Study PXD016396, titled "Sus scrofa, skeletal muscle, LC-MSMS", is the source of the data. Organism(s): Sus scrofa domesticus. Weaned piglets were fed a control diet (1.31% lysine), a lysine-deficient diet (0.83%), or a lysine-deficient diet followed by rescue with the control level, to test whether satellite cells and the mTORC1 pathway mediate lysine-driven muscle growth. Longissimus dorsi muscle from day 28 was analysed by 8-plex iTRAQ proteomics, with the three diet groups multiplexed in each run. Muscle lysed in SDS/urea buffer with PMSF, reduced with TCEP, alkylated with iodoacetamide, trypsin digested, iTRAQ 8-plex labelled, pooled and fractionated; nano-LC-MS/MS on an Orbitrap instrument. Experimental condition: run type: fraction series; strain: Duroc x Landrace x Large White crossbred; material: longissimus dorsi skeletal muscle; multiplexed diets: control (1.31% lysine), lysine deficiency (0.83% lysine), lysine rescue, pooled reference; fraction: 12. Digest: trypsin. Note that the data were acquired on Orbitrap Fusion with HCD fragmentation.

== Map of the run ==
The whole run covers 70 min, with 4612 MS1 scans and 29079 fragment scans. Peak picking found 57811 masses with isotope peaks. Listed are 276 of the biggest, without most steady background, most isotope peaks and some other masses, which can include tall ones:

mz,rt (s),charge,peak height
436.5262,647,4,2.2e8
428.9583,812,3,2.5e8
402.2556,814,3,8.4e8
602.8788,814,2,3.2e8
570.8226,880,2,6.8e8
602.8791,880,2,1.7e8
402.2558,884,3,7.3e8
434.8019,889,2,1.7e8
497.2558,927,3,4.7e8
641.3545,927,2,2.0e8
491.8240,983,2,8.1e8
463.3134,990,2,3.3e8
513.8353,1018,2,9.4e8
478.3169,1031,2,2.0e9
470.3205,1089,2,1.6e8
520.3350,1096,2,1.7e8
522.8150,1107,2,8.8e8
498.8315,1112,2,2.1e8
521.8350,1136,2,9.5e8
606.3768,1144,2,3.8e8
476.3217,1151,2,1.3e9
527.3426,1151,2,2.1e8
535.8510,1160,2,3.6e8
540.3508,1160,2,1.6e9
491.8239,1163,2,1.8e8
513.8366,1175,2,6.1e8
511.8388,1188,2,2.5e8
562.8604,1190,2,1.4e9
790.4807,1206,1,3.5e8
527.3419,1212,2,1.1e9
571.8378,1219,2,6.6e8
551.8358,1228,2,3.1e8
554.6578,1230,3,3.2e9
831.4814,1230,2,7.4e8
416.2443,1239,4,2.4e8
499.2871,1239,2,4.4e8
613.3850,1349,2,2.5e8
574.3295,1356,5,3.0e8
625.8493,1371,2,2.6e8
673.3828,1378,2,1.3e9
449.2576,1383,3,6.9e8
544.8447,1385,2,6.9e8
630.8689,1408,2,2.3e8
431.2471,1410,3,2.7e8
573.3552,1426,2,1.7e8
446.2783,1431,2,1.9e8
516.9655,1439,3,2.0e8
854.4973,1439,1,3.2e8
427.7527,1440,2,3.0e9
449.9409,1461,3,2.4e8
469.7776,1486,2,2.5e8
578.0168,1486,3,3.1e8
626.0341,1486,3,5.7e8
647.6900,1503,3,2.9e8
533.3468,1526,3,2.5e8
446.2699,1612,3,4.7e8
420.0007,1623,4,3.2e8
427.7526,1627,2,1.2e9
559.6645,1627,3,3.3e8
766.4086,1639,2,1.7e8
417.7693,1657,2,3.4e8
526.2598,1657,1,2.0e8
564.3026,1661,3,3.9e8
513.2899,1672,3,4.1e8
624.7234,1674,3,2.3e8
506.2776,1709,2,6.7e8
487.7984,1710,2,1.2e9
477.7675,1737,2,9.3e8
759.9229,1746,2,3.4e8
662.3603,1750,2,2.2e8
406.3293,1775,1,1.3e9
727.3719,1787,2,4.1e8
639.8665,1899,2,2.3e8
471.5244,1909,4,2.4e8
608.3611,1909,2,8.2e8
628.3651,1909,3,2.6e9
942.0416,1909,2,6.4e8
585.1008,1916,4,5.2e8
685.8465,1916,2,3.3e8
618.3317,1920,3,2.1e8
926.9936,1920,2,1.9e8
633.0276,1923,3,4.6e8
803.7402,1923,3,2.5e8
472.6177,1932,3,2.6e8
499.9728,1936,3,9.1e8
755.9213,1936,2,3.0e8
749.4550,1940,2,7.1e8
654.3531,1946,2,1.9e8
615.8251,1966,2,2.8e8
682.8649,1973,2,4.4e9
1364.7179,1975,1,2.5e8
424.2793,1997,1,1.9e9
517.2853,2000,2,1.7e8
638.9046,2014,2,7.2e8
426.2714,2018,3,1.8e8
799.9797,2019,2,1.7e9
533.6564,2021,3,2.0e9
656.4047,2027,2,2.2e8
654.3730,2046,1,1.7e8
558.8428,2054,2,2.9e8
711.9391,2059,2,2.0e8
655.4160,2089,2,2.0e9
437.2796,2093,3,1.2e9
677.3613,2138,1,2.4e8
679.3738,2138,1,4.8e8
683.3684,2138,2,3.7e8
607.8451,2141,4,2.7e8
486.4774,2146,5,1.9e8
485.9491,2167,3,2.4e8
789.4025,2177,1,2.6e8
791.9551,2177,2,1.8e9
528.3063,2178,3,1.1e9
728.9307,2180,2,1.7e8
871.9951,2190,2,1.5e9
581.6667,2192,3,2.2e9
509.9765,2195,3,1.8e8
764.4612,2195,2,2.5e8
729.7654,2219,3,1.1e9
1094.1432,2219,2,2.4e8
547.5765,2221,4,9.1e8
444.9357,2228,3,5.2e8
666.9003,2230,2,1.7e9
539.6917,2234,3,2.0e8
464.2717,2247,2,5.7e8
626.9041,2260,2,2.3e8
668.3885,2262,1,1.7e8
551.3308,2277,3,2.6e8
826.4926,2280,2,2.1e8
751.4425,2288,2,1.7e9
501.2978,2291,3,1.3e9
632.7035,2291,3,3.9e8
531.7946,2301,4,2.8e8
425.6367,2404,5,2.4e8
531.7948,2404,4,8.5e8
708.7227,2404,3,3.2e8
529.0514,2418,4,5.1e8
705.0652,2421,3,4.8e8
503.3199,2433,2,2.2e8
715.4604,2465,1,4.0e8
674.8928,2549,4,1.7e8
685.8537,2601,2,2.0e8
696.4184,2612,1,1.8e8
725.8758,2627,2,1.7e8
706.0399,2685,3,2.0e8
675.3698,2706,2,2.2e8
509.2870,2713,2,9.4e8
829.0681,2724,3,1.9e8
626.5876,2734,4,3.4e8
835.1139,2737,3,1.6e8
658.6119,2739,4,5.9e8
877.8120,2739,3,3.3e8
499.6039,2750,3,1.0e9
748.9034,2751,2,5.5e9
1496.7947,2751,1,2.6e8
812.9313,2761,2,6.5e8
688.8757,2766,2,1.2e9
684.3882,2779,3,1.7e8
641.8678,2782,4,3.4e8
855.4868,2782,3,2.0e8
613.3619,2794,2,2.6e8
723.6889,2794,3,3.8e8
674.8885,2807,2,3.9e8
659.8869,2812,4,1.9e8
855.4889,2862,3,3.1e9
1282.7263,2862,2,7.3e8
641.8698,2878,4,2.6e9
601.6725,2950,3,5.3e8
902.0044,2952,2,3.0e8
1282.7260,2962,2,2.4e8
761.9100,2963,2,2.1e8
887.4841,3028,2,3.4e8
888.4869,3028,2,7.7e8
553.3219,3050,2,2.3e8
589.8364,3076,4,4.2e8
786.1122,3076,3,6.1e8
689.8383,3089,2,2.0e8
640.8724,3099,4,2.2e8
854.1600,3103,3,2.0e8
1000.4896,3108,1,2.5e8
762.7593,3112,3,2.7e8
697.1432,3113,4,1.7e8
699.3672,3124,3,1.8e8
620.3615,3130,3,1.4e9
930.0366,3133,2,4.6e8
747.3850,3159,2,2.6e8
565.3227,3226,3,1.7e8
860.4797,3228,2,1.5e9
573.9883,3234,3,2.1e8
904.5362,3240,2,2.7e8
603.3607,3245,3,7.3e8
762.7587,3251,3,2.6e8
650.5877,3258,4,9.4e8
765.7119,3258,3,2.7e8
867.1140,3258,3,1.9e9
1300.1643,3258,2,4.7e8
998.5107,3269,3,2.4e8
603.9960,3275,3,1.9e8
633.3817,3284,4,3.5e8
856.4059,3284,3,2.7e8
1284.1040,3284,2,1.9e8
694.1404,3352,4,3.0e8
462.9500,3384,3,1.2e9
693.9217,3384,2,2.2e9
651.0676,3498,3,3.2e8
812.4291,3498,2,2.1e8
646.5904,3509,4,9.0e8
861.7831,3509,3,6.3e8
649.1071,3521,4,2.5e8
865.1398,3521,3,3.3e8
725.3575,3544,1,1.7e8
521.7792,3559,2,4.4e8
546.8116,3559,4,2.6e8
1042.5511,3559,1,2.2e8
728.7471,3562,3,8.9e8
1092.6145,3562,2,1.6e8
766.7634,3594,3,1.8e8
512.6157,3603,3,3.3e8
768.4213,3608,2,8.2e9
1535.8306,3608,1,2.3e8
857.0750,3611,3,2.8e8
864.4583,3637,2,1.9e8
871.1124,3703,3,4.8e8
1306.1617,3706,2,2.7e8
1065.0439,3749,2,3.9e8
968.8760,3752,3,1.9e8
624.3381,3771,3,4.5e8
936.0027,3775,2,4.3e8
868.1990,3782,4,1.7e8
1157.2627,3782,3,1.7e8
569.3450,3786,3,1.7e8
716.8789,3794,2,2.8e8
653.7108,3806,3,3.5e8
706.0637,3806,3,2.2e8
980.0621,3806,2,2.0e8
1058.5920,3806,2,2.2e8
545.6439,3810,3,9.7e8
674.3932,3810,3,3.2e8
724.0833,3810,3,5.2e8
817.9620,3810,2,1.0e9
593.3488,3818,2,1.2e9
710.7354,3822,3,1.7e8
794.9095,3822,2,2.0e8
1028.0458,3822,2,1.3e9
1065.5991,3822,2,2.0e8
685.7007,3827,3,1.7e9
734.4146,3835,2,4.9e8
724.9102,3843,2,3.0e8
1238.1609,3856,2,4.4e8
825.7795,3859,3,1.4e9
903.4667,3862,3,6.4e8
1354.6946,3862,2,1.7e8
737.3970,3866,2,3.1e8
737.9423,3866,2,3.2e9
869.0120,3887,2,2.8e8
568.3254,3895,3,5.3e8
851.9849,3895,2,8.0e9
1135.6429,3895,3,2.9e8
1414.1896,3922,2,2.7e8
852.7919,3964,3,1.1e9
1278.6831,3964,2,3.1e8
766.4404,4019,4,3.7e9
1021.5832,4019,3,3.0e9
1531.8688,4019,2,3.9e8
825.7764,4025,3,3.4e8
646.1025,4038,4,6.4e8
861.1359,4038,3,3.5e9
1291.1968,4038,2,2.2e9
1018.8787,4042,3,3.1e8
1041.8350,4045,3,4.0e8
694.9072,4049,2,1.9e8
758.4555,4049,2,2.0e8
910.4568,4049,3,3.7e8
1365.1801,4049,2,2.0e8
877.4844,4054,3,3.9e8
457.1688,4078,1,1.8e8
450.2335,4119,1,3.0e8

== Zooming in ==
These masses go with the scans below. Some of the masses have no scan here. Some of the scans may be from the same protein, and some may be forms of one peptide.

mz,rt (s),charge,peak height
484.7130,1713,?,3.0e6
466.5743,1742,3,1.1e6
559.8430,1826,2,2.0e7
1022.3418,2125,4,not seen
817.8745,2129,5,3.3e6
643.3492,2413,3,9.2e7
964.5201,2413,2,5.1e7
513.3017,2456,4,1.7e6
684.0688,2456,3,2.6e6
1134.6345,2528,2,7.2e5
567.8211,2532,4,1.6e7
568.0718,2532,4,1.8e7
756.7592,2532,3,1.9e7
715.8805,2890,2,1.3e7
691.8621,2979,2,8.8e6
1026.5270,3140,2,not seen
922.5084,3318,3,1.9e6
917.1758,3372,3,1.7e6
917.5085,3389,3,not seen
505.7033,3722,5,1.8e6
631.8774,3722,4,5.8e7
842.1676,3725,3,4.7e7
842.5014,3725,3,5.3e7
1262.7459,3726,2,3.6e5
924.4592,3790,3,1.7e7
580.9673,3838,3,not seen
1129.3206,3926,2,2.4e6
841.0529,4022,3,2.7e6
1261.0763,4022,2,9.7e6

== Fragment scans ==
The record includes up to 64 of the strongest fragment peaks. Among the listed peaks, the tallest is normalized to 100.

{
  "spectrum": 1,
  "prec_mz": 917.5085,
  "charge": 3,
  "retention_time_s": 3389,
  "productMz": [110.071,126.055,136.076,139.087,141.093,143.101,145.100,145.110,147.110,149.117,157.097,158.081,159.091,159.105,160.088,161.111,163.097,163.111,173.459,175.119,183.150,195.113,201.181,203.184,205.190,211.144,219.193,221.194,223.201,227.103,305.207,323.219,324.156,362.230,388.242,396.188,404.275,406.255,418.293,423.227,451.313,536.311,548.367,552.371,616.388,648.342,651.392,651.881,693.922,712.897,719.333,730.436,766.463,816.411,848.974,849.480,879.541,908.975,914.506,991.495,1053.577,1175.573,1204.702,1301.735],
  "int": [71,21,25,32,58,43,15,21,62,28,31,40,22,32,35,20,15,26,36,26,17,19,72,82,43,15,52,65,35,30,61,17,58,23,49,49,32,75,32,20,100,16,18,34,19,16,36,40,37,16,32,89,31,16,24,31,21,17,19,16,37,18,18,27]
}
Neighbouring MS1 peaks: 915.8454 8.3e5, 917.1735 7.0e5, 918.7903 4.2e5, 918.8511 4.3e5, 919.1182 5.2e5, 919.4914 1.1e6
Fragment ions: 324.156 internal PPE, 396.188 internal PPSN, 406.255 b1, 451.313 y1, 552.371 y2, 616.388 b3, 651.392 y9^2+, 730.436 b4, 766.463 y4, 848.974 y13^2+, 849.480 y13^2+ isotope, 879.541 y5, 1053.577 b7, 1204.702 y8, 1301.735 y9
Interpretation: [iTRAQ8plex]-TPLNPPEPPSNPPEVLDVTK[iTRAQ8plex] via the M+1 peak
Certainty: highly likely
Protein: Titin (A0A480SN35)

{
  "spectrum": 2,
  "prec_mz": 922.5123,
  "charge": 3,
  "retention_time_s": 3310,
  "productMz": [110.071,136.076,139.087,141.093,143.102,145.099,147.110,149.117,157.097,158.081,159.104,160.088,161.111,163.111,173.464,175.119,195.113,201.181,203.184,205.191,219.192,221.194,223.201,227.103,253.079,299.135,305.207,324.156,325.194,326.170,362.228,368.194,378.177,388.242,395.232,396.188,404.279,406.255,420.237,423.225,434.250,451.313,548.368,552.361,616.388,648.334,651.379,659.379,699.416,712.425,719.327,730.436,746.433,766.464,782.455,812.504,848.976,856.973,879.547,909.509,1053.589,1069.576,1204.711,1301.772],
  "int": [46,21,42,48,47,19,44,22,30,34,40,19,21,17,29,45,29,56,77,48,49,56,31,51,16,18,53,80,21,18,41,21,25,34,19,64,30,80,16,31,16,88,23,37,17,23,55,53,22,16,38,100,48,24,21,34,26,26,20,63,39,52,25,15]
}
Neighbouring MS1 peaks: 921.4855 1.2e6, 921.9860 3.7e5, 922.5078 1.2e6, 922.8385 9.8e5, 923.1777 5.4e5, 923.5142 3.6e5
Fragment ions: 299.135 internal PSN, 324.156 internal PEP, 326.170 internal PEV, 396.188 internal PPSN, 406.255 b1, 451.313 y1, 552.361 y2, 616.388 b3, 651.379 y9^2+, 712.425 b4-18, 730.436 b4, 766.464 y4, 848.976 y13^2+, 879.547 y5, 1069.576 b7, 1204.711 y8, 1301.772 y9
Interpretation: [iTRAQ8plex]-TPLNP[Oxidation]PEPPSNPPEVLDVTK[iTRAQ8plex]
Certainty: less likely
Could also be: [iTRAQ8plex]-TPLNPP[Oxidation]EPPSNPPEVLDVTK[iTRAQ8plex] - less likely; [iTRAQ8plex]-TPLNPPEP[Oxidation]PSNPPEVLDVTK[iTRAQ8plex] - less likely; [iTRAQ8plex]-TPLNPPEPP[Oxidation]SNPPEVLDVTK[iTRAQ8plex] - less likely
Positional isomers that this scan does not fully resolve.
Protein: Titin (A0A480SN35), if the peptide is right

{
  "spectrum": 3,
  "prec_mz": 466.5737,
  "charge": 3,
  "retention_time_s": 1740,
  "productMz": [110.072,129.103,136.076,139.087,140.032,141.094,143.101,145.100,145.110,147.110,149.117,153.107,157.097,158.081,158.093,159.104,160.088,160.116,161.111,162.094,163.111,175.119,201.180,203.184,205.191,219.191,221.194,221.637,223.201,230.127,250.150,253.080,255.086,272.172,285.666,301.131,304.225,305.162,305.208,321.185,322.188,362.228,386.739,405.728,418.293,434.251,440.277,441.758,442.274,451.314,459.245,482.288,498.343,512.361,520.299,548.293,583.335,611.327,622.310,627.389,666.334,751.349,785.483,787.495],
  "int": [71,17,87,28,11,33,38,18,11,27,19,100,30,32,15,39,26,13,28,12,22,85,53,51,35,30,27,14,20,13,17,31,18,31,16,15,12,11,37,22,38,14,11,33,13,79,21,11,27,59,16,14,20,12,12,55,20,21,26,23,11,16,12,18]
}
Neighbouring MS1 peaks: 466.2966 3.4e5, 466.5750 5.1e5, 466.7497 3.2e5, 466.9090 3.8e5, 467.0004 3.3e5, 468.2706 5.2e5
Fragment ions: 110.072 H immonium, 136.076 Y immonium, 158.093 y1-17, 175.119 y1, 230.127 y3^2+, 305.162 y2-17, 322.188 y2, 434.251 b1, 459.245 y3, 520.299 a2, 548.293 b2, 622.310 y4, 751.349 y5
Interpretation: [iTRAQ8plex]-ENVEYHFR
Certainty: almost certain
Protein: Titin (A0A480SN35)

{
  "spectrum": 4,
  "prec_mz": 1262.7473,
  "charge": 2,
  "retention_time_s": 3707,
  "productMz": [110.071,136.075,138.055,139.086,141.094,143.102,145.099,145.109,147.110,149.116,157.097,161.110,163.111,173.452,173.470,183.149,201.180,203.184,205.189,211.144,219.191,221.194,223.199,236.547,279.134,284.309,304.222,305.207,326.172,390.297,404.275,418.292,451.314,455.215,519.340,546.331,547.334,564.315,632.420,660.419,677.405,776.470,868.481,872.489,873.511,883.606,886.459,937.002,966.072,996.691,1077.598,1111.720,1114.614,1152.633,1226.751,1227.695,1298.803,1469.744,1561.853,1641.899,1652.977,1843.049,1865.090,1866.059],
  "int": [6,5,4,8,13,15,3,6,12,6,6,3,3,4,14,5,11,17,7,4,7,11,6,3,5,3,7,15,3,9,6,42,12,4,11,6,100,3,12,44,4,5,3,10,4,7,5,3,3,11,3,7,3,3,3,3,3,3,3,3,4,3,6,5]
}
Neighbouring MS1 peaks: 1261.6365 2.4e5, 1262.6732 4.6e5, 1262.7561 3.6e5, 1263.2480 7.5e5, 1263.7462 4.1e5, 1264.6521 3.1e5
Fragment ions: 183.149 internal IP-28, 211.144 internal IP, 390.297 a1, 418.292 b1, 451.314 y1, 519.340 a2, 547.334 b2, 632.420 a3, 660.419 b3, 872.489 b5, 883.606 y2, 996.691 y3, 1111.720 y4, 1114.614 b7, 1226.751 y5, 1227.695 b8, 1641.899 b12, 1652.977 y9, 1865.090 y11
Interpretation: [iTRAQ8plex]-LEIPDLELADDLK[iTRAQ8plex]K[iTRAQ8plex]
Certainty: almost certain
Protein: Titin (A0A480SN35)

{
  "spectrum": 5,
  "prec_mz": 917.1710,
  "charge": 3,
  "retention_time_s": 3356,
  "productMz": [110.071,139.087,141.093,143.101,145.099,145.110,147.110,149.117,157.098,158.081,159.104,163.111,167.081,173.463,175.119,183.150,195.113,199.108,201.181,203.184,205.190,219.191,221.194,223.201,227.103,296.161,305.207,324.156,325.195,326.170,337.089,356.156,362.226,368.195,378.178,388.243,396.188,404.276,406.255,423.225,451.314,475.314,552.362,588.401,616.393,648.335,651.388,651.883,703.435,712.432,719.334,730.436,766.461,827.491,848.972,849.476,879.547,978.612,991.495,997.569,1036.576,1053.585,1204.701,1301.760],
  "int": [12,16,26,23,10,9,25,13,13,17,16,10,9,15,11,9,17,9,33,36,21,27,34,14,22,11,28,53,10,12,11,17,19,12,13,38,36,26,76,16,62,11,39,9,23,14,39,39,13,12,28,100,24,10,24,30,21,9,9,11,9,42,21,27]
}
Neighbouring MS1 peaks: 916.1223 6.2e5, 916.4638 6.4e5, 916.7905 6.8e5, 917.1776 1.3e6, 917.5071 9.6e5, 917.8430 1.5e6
Fragment ions: 324.156 internal PPE, 326.170 internal PEV, 396.188 internal PPSN, 406.255 b1, 423.225 internal PPEV, 451.314 y1, 475.314 a2, 552.362 y2, 588.401 a3, 616.393 b3, 648.335 internal PLNPPE, 651.388 y9^2+, 712.432 b4-18, 730.436 b4, 766.461 y4, 827.491 b5, 848.972 y13^2+, 849.476 y13^2+ isotope, 879.547 y5, 978.612 y6, 1036.576 b7-17, 1053.585 b7, 1204.701 y8, 1301.760 y9
Interpretation: [iTRAQ8plex]-TPLNPPEPPSNPPEVLDVTK[iTRAQ8plex]
Certainty: almost certain
Protein: Titin (A0A480SN35)

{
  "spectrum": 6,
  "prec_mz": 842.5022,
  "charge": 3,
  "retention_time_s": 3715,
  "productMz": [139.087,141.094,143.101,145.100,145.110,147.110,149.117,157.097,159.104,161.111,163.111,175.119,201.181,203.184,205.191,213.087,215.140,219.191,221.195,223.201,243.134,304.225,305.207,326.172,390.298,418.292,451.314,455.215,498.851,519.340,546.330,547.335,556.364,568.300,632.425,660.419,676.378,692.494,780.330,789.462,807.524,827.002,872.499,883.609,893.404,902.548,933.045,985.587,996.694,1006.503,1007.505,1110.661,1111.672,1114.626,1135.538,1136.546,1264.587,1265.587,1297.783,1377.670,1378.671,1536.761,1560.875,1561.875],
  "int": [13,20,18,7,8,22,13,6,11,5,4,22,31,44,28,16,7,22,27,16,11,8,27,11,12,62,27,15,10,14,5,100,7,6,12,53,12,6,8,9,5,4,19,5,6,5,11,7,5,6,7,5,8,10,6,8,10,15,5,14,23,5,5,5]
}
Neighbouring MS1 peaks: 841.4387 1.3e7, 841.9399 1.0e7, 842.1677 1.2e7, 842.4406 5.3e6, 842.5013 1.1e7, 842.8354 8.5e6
Fragment ions: 390.298 a1, 418.292 b1, 451.314 y1, 498.851 y3^2+, 519.340 a2, 547.335 b2, 556.364 y4^2+, 632.425 a3, 660.419 b3, 827.002 y9^2+, 872.499 b5, 883.609 y2, 933.045 y11^2+, 985.587 b6, 996.694 y3, 1114.626 b7, 1297.783 y6
Interpretation: [iTRAQ8plex]-LEIPDLELADDLK[iTRAQ8plex]K[iTRAQ8plex] via the M+1 peak
Certainty: almost certain
Protein: Titin (A0A480SN35)

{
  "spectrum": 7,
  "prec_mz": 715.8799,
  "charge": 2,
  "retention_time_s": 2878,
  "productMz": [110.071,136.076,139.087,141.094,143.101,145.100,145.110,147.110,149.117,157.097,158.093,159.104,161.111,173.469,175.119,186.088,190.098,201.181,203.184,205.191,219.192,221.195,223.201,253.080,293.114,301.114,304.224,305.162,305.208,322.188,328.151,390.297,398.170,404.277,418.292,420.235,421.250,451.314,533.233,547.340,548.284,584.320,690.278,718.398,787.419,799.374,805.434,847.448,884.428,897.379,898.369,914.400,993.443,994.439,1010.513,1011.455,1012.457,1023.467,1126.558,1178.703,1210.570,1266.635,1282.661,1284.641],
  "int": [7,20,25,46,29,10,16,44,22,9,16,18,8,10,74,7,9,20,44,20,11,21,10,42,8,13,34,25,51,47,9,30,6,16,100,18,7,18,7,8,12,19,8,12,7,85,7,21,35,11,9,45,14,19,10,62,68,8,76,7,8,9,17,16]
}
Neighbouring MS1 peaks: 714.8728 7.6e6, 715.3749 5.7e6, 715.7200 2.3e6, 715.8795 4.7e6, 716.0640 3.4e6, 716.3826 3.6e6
Fragment ions: 136.076 Y immonium, 158.093 y1-17, 175.119 y1, 301.114 internal EGN, 305.162 y2-17, 322.188 y2, 547.340 b2, 584.320 y4, 847.448 b5, 884.428 y7, 1010.513 b6
Interpretation: [iTRAQ8plex]-IEGNEYVFR
Certainty: almost certain
Protein: Titin (A0A480SN35)

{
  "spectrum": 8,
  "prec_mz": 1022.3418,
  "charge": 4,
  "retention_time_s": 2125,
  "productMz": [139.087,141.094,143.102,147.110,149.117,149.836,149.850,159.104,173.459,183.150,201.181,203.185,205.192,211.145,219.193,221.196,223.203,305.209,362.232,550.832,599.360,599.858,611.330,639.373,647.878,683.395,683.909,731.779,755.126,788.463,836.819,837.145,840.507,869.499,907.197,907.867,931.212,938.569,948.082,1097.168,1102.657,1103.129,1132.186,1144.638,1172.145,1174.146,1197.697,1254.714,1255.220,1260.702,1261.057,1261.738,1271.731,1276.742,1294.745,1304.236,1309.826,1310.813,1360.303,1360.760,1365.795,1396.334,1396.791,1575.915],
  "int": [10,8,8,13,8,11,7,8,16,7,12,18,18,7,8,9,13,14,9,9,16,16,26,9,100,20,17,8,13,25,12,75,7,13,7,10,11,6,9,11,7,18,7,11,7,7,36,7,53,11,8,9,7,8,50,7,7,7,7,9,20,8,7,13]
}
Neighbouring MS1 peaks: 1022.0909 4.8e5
Fragment ions: 183.150 internal PI-28, 211.145 internal PI, 362.232 b1, 550.832 y7^2+, 599.360 y8^2+, 599.858 y8^2+ isotope, 611.330 y5, 639.373 y9-17^2+, 647.878 y9^2+, 683.395 y10^2+, 755.126 b14^3+, 788.463 y12^2+, 837.145 b16^3+, 869.499 b17^3+, 907.197 b18^3+, 938.569 b4, 948.082 b10^2+, 1132.186 b14^2+, 1197.697 y8, 1255.220 b16^2+, 1261.738 b7-17, 1271.731 b26^3+, 1294.745 y9, 1360.303 b18^2+, 1365.795 y10, 1575.915 y12
Interpretation: [iTRAQ8plex]-GSGK[iTRAQ8plex]PSRPSK[iTRAQ8plex]PTVAMDPIAPPGK[iTRAQ8plex]PQNPR via the M+2 peak
Certainty: highly likely
Protein: Titin (A0A480SN35)

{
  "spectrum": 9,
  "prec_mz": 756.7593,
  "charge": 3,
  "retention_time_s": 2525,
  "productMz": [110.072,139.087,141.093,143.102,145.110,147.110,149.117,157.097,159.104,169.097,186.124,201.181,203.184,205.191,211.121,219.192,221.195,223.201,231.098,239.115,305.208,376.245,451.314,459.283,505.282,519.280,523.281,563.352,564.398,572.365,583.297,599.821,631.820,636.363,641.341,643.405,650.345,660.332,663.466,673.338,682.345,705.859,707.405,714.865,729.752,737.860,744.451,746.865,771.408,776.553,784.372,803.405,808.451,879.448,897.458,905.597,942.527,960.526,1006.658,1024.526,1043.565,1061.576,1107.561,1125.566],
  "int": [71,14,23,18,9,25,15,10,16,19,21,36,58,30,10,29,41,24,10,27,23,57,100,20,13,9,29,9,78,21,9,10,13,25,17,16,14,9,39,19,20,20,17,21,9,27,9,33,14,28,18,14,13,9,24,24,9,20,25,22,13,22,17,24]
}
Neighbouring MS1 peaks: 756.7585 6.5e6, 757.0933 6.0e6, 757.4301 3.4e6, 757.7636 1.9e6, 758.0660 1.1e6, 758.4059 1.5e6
Fragment ions: 110.072 H immonium, 231.098 internal ET, 239.115 internal TH, 376.245 b1, 451.314 y1, 459.283 b2-64, 505.282 b2-18, 523.281 b2, 563.352 y7-18^2+, 564.398 y2, 572.365 y7^2+, 631.820 b9^2+, 636.363 b3, 643.405 b4-64, 663.466 y3, 673.338 b10-18^2+, 682.345 b10^2+, 707.405 b4, 737.860 b11-18^2+, 744.451 b5-64, 746.865 b11^2+, 776.553 y4, 803.405 b12^2+, 808.451 b5, 905.597 y5, 960.526 b7-64, 1006.658 y6, 1024.526 b7, 1061.576 b8-64, 1107.561 b8-18, 1125.566 b8
Interpretation: [iTRAQ8plex]-AM[Oxidation]IATSETHTELVIK[iTRAQ8plex]
Certainty: almost certain
Protein: Titin (A0A480SN35)

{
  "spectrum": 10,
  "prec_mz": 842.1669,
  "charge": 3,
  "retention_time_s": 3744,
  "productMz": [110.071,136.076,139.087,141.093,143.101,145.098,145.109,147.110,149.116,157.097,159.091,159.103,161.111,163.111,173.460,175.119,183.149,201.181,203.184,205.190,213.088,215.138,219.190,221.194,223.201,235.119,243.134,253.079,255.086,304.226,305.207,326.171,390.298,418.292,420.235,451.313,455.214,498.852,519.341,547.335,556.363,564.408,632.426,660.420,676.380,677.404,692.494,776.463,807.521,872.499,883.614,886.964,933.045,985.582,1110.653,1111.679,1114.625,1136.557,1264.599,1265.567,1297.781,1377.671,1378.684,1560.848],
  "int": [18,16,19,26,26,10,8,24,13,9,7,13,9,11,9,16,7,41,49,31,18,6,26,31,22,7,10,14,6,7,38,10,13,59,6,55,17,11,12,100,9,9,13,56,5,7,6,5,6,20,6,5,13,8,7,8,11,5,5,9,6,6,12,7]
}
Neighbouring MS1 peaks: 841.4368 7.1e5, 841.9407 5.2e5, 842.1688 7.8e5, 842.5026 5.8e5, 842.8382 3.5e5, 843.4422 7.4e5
The same neutral mass as scan 4, in a different charge state. The peaks in common include scan 4's b1, b2, b3, b5, b7, y1 and y2.
Fragment ions: 326.171 internal IPD, 390.298 a1, 418.292 b1, 451.313 y1, 455.214 internal EIPD, 498.852 y3^2+, 519.341 a2, 547.335 b2, 556.363 y4^2+, 632.426 a3, 660.420 b3, 872.499 b5, 883.614 y2, 933.045 y11^2+, 985.582 b6, 1114.625 b7, 1297.781 y6
Interpretation: [iTRAQ8plex]-LEIPDLELADDLK[iTRAQ8plex]K[iTRAQ8plex]
Certainty: almost certain
Protein: Titin (A0A480SN35)

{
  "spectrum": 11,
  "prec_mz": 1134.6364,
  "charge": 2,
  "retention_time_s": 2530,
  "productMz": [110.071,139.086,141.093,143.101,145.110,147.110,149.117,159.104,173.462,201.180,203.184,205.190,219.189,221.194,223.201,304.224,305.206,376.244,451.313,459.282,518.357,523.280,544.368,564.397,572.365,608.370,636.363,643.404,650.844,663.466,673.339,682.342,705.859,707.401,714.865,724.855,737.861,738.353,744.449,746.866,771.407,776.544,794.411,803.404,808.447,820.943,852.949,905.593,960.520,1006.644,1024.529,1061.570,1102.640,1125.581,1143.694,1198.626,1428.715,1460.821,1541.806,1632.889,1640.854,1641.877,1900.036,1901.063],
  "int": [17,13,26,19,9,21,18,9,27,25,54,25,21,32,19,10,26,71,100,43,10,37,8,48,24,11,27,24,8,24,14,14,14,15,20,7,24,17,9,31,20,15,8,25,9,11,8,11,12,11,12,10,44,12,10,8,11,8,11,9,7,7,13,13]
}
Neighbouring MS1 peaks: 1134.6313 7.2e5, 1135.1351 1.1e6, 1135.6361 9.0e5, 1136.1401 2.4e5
The same neutral mass as scan 9, at another charge and at about the same time. Shared peaks include scan 9's b12^2+, y1, y2, y3, y4, y5, y6 and y7^2+.
Fragment ions: 110.071 H immonium, 376.244 b1, 451.313 y1, 459.282 b2-64, 523.280 b2, 564.397 y2, 572.365 y7^2+, 608.370 a3, 636.363 b3, 643.404 b4-64, 663.466 y3, 673.339 b10-18^2+, 682.342 b10^2+, 707.401 b4, 737.861 b11-18^2+, 744.449 b5-64, 746.866 b11^2+, 776.544 y4, 794.411 b12-18^2+, 803.404 b12^2+, 808.447 b5, 852.949 b13^2+, 905.593 y5, 960.520 b7-64, 1006.644 y6, 1024.529 b7, 1061.570 b8-64, 1102.640 parent-64^2+, 1125.581 b8, 1143.694 y7, 1198.626 b9-64, 1428.715 b11-64, 1460.821 y10, 1541.806 b12-64, 1632.889 y12
Interpretation: [iTRAQ8plex]-AM[Oxidation]IATSETHTELVIK[iTRAQ8plex]
Certainty: almost certain
Protein: Titin (A0A480SN35)

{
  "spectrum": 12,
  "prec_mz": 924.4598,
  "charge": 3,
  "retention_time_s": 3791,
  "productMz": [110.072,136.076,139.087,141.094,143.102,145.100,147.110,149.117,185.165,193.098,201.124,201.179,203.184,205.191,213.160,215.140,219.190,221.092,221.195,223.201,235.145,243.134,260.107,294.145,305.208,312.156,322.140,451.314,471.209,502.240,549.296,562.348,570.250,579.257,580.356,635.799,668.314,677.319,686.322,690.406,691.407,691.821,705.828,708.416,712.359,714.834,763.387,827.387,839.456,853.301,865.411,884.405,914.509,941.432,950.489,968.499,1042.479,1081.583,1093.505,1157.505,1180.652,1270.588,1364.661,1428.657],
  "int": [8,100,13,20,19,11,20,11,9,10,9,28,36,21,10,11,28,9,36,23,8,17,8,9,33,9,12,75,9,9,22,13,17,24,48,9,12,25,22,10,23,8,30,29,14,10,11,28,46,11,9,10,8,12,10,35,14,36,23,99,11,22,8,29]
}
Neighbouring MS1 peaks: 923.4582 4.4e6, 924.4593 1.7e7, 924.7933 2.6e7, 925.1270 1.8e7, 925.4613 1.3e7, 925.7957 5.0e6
Fragment ions: 136.076 Y immonium, 185.165 internal VL-28, 193.098 internal GY-28, 213.160 internal VL, 215.140 internal IT, 221.092 internal GY, 243.134 internal LE, 260.107 internal MQ, 322.140 internal TGY, 451.314 y1, 549.296 b2, 562.348 y2-18, 580.356 y2, 690.406 y3-18, 708.416 y3, 712.359 b3, 763.387 b4-64, 827.387 b4, 839.456 y4, 884.405 b5, 941.432 b6, 950.489 y5-18, 968.499 y5, 1042.479 b7, 1081.583 y6, 1093.505 b8-64, 1157.505 b8, 1180.652 y7, 1270.588 b9, 1364.661 b11-64, 1428.657 b11
Interpretation: [iTRAQ8plex]-PM[Oxidation]YDGGTDITGYVLEMQEK[iTRAQ8plex]
Certainty: about even
Could also be: [iTRAQ8plex]-P[Oxidation]MYDGGTDITGYVLEMQEK[iTRAQ8plex] - about even
Positional isomers that this scan does not fully resolve.
Protein: Titin (A0A480SN35)

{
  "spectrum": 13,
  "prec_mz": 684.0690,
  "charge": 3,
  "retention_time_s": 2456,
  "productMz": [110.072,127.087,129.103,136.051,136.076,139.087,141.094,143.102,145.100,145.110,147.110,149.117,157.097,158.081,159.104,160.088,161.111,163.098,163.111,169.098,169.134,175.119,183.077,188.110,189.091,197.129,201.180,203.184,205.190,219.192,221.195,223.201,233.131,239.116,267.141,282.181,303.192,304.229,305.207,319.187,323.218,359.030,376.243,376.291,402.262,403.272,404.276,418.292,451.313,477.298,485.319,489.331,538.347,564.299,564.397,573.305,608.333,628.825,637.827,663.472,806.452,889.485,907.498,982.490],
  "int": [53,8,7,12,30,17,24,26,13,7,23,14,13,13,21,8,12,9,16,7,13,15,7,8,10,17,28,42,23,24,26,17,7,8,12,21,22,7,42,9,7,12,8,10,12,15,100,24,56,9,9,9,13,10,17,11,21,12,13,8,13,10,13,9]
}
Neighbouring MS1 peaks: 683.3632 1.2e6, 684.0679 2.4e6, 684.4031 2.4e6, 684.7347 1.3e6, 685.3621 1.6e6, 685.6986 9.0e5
Relative to scan 9, this peptide measures about 218.07 Da lighter. Recurring here: that scan's y1, y2 and y3. Shifted by that mass, divided by the ion's charge: scan 9's b3 to 418.292 (b1 here), b4 to 489.331 (b2 here), b7 to 806.452 (b5 here), b8 to 907.498 (b6 here), b10^2+ to 573.305 (b8^2+ here).
Fragment ions: 110.072 H immonium, 418.292 b1, 451.313 y1, 489.331 b2, 564.299 b8-18^2+, 564.397 y2, 573.305 b8^2+, 628.825 b9-18^2+, 637.827 b9^2+, 663.472 y3, 806.452 b5, 889.485 b6-18, 907.498 b6
Interpretation: [iTRAQ8plex]-IATSETHTELVIK[iTRAQ8plex]
Certainty: almost certain
Protein: Titin (A0A480SN35)

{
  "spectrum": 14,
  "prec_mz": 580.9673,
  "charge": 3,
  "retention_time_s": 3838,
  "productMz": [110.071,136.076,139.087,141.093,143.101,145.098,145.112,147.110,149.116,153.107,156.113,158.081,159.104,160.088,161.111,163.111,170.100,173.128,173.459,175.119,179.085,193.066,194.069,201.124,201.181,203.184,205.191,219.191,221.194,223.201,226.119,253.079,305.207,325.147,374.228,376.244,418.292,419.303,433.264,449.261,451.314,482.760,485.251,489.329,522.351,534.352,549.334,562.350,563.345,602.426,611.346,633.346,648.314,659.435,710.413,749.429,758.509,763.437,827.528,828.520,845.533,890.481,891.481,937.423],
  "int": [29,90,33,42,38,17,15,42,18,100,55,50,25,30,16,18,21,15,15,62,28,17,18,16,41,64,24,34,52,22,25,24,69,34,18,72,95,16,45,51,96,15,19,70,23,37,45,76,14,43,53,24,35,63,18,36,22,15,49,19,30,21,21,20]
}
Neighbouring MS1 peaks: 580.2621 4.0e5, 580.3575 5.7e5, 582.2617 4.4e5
Fragment ions: 136.076 Y immonium, 175.119 y1, 449.261 b2, 485.251 y3, 534.352 a3, 562.350 b3, 648.314 y4, 937.423 y7
Interpretation: [iTRAQ8plex]-SGLIEGTMYYFR
Certainty: more likely than not
Protein: Titin (A0A480SN35), if the peptide is right

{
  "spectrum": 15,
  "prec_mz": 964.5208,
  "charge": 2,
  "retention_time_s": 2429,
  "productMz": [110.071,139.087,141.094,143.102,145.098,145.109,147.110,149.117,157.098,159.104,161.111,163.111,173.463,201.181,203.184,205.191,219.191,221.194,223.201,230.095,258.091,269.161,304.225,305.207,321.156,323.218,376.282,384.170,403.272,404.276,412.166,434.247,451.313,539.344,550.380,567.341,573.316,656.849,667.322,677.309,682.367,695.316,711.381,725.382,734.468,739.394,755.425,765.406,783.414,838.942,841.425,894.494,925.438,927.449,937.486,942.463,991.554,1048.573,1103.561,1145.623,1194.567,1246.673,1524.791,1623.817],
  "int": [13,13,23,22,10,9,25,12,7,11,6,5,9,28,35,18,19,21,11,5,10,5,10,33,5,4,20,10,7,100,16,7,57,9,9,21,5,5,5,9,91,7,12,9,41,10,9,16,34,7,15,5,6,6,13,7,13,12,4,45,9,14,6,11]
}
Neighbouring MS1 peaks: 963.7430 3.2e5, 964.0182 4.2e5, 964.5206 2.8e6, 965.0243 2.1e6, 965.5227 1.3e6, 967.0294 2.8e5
Fragment ions: 230.095 internal PC[Carbamidomethyl]-28, 258.091 internal PC[Carbamidomethyl], 376.282 a1, 404.276 b1, 451.313 y1, 539.344 a2, 550.380 y2, 567.341 b2, 573.316 y8^2+, 682.367 b3, 734.468 y4, 755.425 a4, 765.406 b4-18, 783.414 b4, 894.494 y5, 937.486 b6, 991.554 y6, 1048.573 y7, 1145.623 y8, 1194.567 b8, 1246.673 y9
Interpretation: [iTRAQ8plex]-VYDTPGPC[Carbamidomethyl]PSVK[iTRAQ8plex]
Certainty: almost certain
Protein: Titin (A0A480SN35)

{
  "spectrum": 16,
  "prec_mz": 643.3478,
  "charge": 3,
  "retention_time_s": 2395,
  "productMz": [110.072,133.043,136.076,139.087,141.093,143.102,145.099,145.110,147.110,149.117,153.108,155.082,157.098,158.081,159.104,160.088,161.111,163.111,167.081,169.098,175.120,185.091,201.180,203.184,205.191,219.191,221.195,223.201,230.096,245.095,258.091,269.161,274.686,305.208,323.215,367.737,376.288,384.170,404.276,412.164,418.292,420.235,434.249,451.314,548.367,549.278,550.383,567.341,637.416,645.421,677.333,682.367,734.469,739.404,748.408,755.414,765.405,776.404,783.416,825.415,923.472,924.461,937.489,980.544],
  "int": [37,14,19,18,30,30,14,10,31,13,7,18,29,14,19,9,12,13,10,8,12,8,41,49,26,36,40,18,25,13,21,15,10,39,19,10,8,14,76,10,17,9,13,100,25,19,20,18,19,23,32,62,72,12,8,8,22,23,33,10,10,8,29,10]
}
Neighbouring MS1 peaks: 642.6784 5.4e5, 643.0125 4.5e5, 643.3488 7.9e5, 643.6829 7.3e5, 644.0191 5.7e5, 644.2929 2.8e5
Same neutral mass as scan 15, in a different charge state. Shared peaks include scan 15's b1, b2, b3, b4, b6, y1, y2 and y4.
Fragment ions: 133.043 C(cam) immonium, 136.076 Y immonium, 367.737 y4^2+, 376.288 a1, 404.276 b1, 412.164 internal PGPC[Carbamidomethyl], 451.314 y1, 550.383 y2, 567.341 b2, 637.416 y3, 682.367 b3, 734.469 y4, 765.405 b4-18, 783.416 b4, 937.489 b6
Interpretation: [iTRAQ8plex]-VYDTPGPC[Carbamidomethyl]PSVK[iTRAQ8plex]
Certainty: almost certain
Protein: Titin (A0A480SN35)

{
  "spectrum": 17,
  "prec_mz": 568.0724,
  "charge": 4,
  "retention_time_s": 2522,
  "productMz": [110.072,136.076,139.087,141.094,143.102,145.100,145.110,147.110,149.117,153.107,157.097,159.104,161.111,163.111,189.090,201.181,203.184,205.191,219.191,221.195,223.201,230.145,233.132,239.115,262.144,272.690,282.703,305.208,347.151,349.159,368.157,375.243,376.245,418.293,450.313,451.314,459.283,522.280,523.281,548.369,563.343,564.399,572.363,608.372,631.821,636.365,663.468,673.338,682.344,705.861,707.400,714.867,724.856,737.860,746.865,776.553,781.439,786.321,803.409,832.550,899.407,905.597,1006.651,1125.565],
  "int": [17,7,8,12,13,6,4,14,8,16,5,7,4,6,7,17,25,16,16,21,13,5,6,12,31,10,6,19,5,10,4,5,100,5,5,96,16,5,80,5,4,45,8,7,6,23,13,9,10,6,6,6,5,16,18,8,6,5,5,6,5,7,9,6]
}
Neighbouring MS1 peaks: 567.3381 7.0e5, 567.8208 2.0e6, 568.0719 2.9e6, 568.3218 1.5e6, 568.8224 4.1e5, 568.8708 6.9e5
Fragment ions: 110.072 H immonium, 239.115 internal TH, 282.703 y2^2+, 368.157 internal ETH, 376.245 b1, 451.314 y1, 459.283 b2-64, 523.281 b2, 563.343 y7-18^2+, 564.399 y2, 572.363 y7^2+, 608.372 a3, 631.821 b9^2+, 636.365 b3, 663.468 y3, 673.338 b10-18^2+, 682.344 b10^2+, 707.400 b4, 737.860 b11-18^2+, 746.865 b11^2+, 776.553 y4, 781.439 y11^2+, 803.409 b12^2+, 905.597 y5, 1006.651 y6, 1125.565 b8
Interpretation: [iTRAQ8plex]-AM[Oxidation]IATSETHTELVIK[iTRAQ8plex] via the M+1 peak
Certainty: almost certain
Protein: Titin (A0A480SN35)

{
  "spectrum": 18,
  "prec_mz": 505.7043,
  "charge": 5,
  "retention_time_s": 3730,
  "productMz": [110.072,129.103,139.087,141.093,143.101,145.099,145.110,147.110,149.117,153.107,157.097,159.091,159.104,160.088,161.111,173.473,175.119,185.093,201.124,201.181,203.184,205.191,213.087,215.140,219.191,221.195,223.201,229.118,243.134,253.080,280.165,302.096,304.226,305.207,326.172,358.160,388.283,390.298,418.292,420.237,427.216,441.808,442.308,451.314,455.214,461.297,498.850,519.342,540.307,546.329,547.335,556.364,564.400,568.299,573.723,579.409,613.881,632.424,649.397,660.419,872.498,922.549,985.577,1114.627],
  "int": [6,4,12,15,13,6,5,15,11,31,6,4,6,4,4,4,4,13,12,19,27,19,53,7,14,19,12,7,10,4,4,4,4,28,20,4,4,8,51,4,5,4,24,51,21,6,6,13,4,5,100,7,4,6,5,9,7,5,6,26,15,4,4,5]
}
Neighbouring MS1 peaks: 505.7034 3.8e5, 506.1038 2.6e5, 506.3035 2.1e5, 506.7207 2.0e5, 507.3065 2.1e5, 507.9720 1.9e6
The same neutral mass as scan 4, in a different charge state and at about the same time. The peaks in common include scan 4's b1, b2, b3, b5, b7 and y1.
Fragment ions: 302.096 internal ADD, 358.160 internal DLE, 390.298 a1, 418.292 b1, 442.308 y2^2+, 451.314 y1, 498.850 y3^2+, 519.342 a2, 547.335 b2, 556.364 y4^2+, 613.881 y5^2+, 632.424 a3, 649.397 y6^2+, 660.419 b3, 872.498 b5, 985.577 b6, 1114.627 b7
Interpretation: [iTRAQ8plex]-LEIPDLELADDLK[iTRAQ8plex]K[iTRAQ8plex]
Certainty: almost certain
Protein: Titin (A0A480SN35)

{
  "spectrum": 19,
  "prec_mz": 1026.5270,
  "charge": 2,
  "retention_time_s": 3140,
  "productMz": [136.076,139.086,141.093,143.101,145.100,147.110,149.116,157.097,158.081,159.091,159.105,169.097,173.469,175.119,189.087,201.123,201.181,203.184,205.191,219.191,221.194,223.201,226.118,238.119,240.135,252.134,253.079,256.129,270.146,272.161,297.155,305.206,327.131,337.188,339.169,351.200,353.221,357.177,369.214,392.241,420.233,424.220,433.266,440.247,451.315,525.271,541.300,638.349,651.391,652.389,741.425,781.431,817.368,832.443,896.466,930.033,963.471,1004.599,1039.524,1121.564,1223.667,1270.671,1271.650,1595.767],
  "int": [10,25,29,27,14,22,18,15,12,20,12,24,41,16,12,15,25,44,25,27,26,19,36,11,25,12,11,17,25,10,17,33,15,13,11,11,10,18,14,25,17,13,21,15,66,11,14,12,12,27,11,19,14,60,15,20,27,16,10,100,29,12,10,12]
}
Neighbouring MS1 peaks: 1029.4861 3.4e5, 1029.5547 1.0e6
Fragment ions: 159.091 W immonium, 189.087 b2, 270.146 b3-18, 272.161 internal SLA, 357.177 b4-18, 451.315 y1, 541.300 b6-18, 652.389 y4, 781.431 y5, 896.466 y6, 1121.564 y8
Interpretation: TSVSLAWSVPQDEGGSK[iTRAQ8plex]
Certainty: highly likely
Protein: Titin (A0A480SN35)

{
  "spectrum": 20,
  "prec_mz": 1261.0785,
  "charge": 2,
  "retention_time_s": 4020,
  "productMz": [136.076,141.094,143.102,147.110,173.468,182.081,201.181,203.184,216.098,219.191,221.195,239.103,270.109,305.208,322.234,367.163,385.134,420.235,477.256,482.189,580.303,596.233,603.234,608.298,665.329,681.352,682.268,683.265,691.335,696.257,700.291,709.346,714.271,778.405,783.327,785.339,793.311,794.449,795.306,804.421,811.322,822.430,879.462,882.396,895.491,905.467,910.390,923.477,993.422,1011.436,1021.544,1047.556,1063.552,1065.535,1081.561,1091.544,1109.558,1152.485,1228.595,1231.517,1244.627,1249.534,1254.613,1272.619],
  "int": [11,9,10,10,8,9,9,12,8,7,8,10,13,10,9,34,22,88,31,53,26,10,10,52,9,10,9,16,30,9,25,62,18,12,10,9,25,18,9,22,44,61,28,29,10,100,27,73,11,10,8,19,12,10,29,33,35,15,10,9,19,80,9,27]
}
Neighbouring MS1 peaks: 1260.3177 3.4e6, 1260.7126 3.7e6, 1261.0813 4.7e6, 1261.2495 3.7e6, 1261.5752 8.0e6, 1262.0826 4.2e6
Fragment ions: 136.076 Y immonium, 182.081 y1, 216.098 internal SQ, 239.103 y2, 270.109 internal PGD, 367.163 internal PPGD, 385.134 internal PGDD, 420.235 b1, 477.256 b2, 482.189 internal PPGDD, 580.303 a3, 608.298 b3, 681.352 a4, 691.335 b4-18, 709.346 b4, 804.421 b5-18, 822.430 b5, 905.467 b6-18, 923.477 b6, 1081.561 a7, 1091.544 b7-18, 1109.558 b7, 1152.485 y12, 1231.517 y13-18, 1244.627 a8, 1249.534 y13, 1254.613 b8-18, 1272.619 b8
Interpretation: [iTRAQ8plex]-DGMTLTWYPPGDDGGSQVTGY
Certainty: almost certain
Protein: Titin (A0A480SN35)

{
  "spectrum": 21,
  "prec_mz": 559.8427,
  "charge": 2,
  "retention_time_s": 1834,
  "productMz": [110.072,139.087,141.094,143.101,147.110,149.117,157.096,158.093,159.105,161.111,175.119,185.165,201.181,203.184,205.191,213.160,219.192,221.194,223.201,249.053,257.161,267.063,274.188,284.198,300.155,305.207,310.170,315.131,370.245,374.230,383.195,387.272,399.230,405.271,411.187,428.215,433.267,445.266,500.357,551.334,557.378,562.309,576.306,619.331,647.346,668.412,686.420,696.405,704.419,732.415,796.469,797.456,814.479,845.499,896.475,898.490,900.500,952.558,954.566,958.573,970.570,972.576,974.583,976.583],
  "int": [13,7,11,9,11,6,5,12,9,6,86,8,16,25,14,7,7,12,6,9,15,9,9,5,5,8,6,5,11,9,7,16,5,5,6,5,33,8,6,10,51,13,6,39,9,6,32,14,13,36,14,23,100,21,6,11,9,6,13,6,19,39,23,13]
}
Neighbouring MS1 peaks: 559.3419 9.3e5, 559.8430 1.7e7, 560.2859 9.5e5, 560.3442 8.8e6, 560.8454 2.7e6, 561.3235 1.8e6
Fragment ions: 158.093 y1-17, 175.119 y1, 185.165 internal LV-28, 213.160 internal LV, 257.161 y2-17, 274.188 y2, 284.198 internal GIL, 300.155 internal EGI, 370.245 y3-17, 387.272 y3, 405.271 a1, 433.267 b1, 500.357 y4, 551.334 parent-17^2+, 557.378 y5, 562.309 b2, 619.331 b3, 668.412 y6-18, 686.420 y6, 732.415 b4, 845.499 b5
Interpretation: [iTRAQ8plex]-QEGILVR
Certainty: almost certain
Protein: Titin (A0A480SN35)

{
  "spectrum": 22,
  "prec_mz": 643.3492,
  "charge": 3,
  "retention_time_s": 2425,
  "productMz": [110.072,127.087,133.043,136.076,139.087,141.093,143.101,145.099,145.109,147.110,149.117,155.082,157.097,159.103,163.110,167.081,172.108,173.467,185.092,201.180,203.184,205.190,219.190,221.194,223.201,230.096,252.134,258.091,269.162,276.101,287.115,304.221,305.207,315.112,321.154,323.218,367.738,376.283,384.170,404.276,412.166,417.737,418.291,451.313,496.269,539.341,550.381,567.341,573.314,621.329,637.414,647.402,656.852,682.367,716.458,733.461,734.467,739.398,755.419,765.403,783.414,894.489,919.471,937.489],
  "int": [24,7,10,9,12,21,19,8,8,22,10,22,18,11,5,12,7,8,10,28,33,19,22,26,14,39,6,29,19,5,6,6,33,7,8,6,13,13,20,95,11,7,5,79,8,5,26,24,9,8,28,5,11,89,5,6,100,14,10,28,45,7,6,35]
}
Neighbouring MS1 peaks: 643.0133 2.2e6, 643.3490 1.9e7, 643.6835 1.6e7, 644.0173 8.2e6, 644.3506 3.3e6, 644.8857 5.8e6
The same neutral mass as scan 15, at another charge and at about the same time. The peaks in common include that scan's b3, b4, b6, y1, y2, y4, y5 and y8^2+.
Fragment ions: 127.087 internal PG-28, 133.043 C(cam) immonium, 136.076 Y immonium, 155.082 internal PG, 157.097 internal PS-28, 167.081 internal PS-18, 185.092 internal PS, 230.096 internal PC[Carbamidomethyl]-28, 252.134 internal PGP, 258.091 internal PC[Carbamidomethyl], 315.112 internal GPC[Carbamidomethyl], 367.738 y4^2+, 376.283 a1, 404.276 b1, 451.313 y1, 539.341 a2, 550.381 y2, 567.341 b2, 573.314 y8^2+, 637.414 y3, 682.367 b3, 716.458 y4-18, 734.467 y4, 755.419 a4, 765.403 b4-18, 783.414 b4, 894.489 y5, 919.471 b6-18, 937.489 b6
Interpretation: [iTRAQ8plex]-VYDTPGPC[Carbamidomethyl]PSVK[iTRAQ8plex]
Certainty: almost certain
Protein: Titin (A0A480SN35)

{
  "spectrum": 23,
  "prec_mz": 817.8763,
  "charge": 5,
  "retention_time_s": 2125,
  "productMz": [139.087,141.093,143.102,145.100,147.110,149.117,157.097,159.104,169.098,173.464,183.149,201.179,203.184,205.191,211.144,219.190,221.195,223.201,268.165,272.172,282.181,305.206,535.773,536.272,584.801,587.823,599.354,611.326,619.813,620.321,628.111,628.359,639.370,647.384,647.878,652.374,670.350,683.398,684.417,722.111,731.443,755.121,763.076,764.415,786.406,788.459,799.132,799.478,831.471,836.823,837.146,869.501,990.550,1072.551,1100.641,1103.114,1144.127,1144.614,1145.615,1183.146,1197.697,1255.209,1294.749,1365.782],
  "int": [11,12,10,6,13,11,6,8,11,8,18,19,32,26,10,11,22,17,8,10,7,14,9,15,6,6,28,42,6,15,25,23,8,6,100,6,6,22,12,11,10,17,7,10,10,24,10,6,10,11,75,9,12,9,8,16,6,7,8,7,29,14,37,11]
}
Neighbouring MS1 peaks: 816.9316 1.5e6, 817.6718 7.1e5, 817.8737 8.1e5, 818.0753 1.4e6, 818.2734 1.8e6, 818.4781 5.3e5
Fragment ions: 169.098 internal AP, 183.149 internal PI-28, 211.144 internal PI, 272.172 y2, 282.181 internal PIA, 599.354 y8^2+, 611.326 y5, 639.370 y9-17^2+, 647.878 y9^2+, 683.398 y10^2+, 731.443 b13^3+, 755.121 b14^3+, 788.459 y12^2+, 837.146 b16^3+, 869.501 b17^3+, 1100.641 y7, 1197.697 y8, 1255.209 b16^2+, 1294.749 y9, 1365.782 y10
Interpretation: [iTRAQ8plex]-GSGK[iTRAQ8plex]PSRPSK[iTRAQ8plex]PTVAMDPIAPPGK[iTRAQ8plex]PQNPR via the M+1 peak
Certainty: highly likely
Protein: Titin (A0A480SN35)

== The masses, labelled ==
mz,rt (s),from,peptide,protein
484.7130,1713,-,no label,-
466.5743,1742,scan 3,[iTRAQ8plex]-ENVEYHFR,Titin (A0A480SN35)
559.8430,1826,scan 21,[iTRAQ8plex]-QEGILVR,Titin (A0A480SN35)
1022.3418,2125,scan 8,[iTRAQ8plex]-GSGK[iTRAQ8plex]PSRPSK[iTRAQ8plex]PTVAMDPIAPPGK[iTRAQ8plex]PQNPR via the M+2 peak,Titin (A0A480SN35)
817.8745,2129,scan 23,[iTRAQ8plex]-GSGK[iTRAQ8plex]PSRPSK[iTRAQ8plex]PTVAMDPIAPPGK[iTRAQ8plex]PQNPR via the M+1 peak,Titin (A0A480SN35)
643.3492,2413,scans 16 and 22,[iTRAQ8plex]-VYDTPGPC[Carbamidomethyl]PSVK[iTRAQ8plex],Titin (A0A480SN35)
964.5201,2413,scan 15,[iTRAQ8plex]-VYDTPGPC[Carbamidomethyl]PSVK[iTRAQ8plex],Titin (A0A480SN35)
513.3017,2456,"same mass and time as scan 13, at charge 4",[iTRAQ8plex]-IATSETHTELVIK[iTRAQ8plex],Titin (A0A480SN35)
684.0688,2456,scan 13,[iTRAQ8plex]-IATSETHTELVIK[iTRAQ8plex],Titin (A0A480SN35)
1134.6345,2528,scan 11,[iTRAQ8plex]-AM[Oxidation]IATSETHTELVIK[iTRAQ8plex],Titin (A0A480SN35)
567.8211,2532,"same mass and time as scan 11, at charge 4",[iTRAQ8plex]-AM[Oxidation]IATSETHTELVIK[iTRAQ8plex],Titin (A0A480SN35)
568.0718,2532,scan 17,[iTRAQ8plex]-AM[Oxidation]IATSETHTELVIK[iTRAQ8plex] via the M+1 peak,Titin (A0A480SN35)
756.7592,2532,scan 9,[iTRAQ8plex]-AM[Oxidation]IATSETHTELVIK[iTRAQ8plex],Titin (A0A480SN35)
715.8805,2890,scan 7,[iTRAQ8plex]-IEGNEYVFR,Titin (A0A480SN35)
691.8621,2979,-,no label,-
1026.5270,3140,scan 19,TSVSLAWSVPQDEGGSK[iTRAQ8plex],Titin (A0A480SN35)
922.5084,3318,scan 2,[iTRAQ8plex]-TPLNP[Oxidation]PEPPSNPPEVLDVTK[iTRAQ8plex] (only a guess),"Titin (A0A480SN35), if the peptide is right"
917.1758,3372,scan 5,[iTRAQ8plex]-TPLNPPEPPSNPPEVLDVTK[iTRAQ8plex],Titin (A0A480SN35)
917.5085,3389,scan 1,[iTRAQ8plex]-TPLNPPEPPSNPPEVLDVTK[iTRAQ8plex] via the M+1 peak,Titin (A0A480SN35)
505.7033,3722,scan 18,[iTRAQ8plex]-LEIPDLELADDLK[iTRAQ8plex]K[iTRAQ8plex],Titin (A0A480SN35)
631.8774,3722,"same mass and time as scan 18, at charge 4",[iTRAQ8plex]-LEIPDLELADDLK[iTRAQ8plex]K[iTRAQ8plex],Titin (A0A480SN35)
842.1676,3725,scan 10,[iTRAQ8plex]-LEIPDLELADDLK[iTRAQ8plex]K[iTRAQ8plex],Titin (A0A480SN35)
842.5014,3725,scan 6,[iTRAQ8plex]-LEIPDLELADDLK[iTRAQ8plex]K[iTRAQ8plex] via the M+1 peak,Titin (A0A480SN35)
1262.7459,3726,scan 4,[iTRAQ8plex]-LEIPDLELADDLK[iTRAQ8plex]K[iTRAQ8plex],Titin (A0A480SN35)
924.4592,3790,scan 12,[iTRAQ8plex]-PM[Oxidation]YDGGTDITGYVLEMQEK[iTRAQ8plex] (site uncertain),Titin (A0A480SN35)
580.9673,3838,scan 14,[iTRAQ8plex]-SGLIEGTMYYFR (uncertain),"Titin (A0A480SN35), if the peptide is right"
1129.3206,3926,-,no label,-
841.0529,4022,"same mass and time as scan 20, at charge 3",[iTRAQ8plex]-DGMTLTWYPPGDDGGSQVTGY,Titin (A0A480SN35)
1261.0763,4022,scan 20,[iTRAQ8plex]-DGMTLTWYPPGDDGGSQVTGY,Titin (A0A480SN35)

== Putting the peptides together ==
- Scans 1, 3, 4, 5, 6, 7, 8, 9, 10, 11, 12, 13, 15, 16, 17, 18, 19, 20, 21, 22 and 23: 12 peptides of Titin (A0A480SN35). These scans cover residues 24140-24158, 24216-24229, 24309-24320, 24672-24680, 24721-24741, 24788-24815, 24822-24838, 24918-24924, 24956-24970, 25069-25076 and 25099-25118 of its 28113 residues. Scans 2 and 14 may belong here too.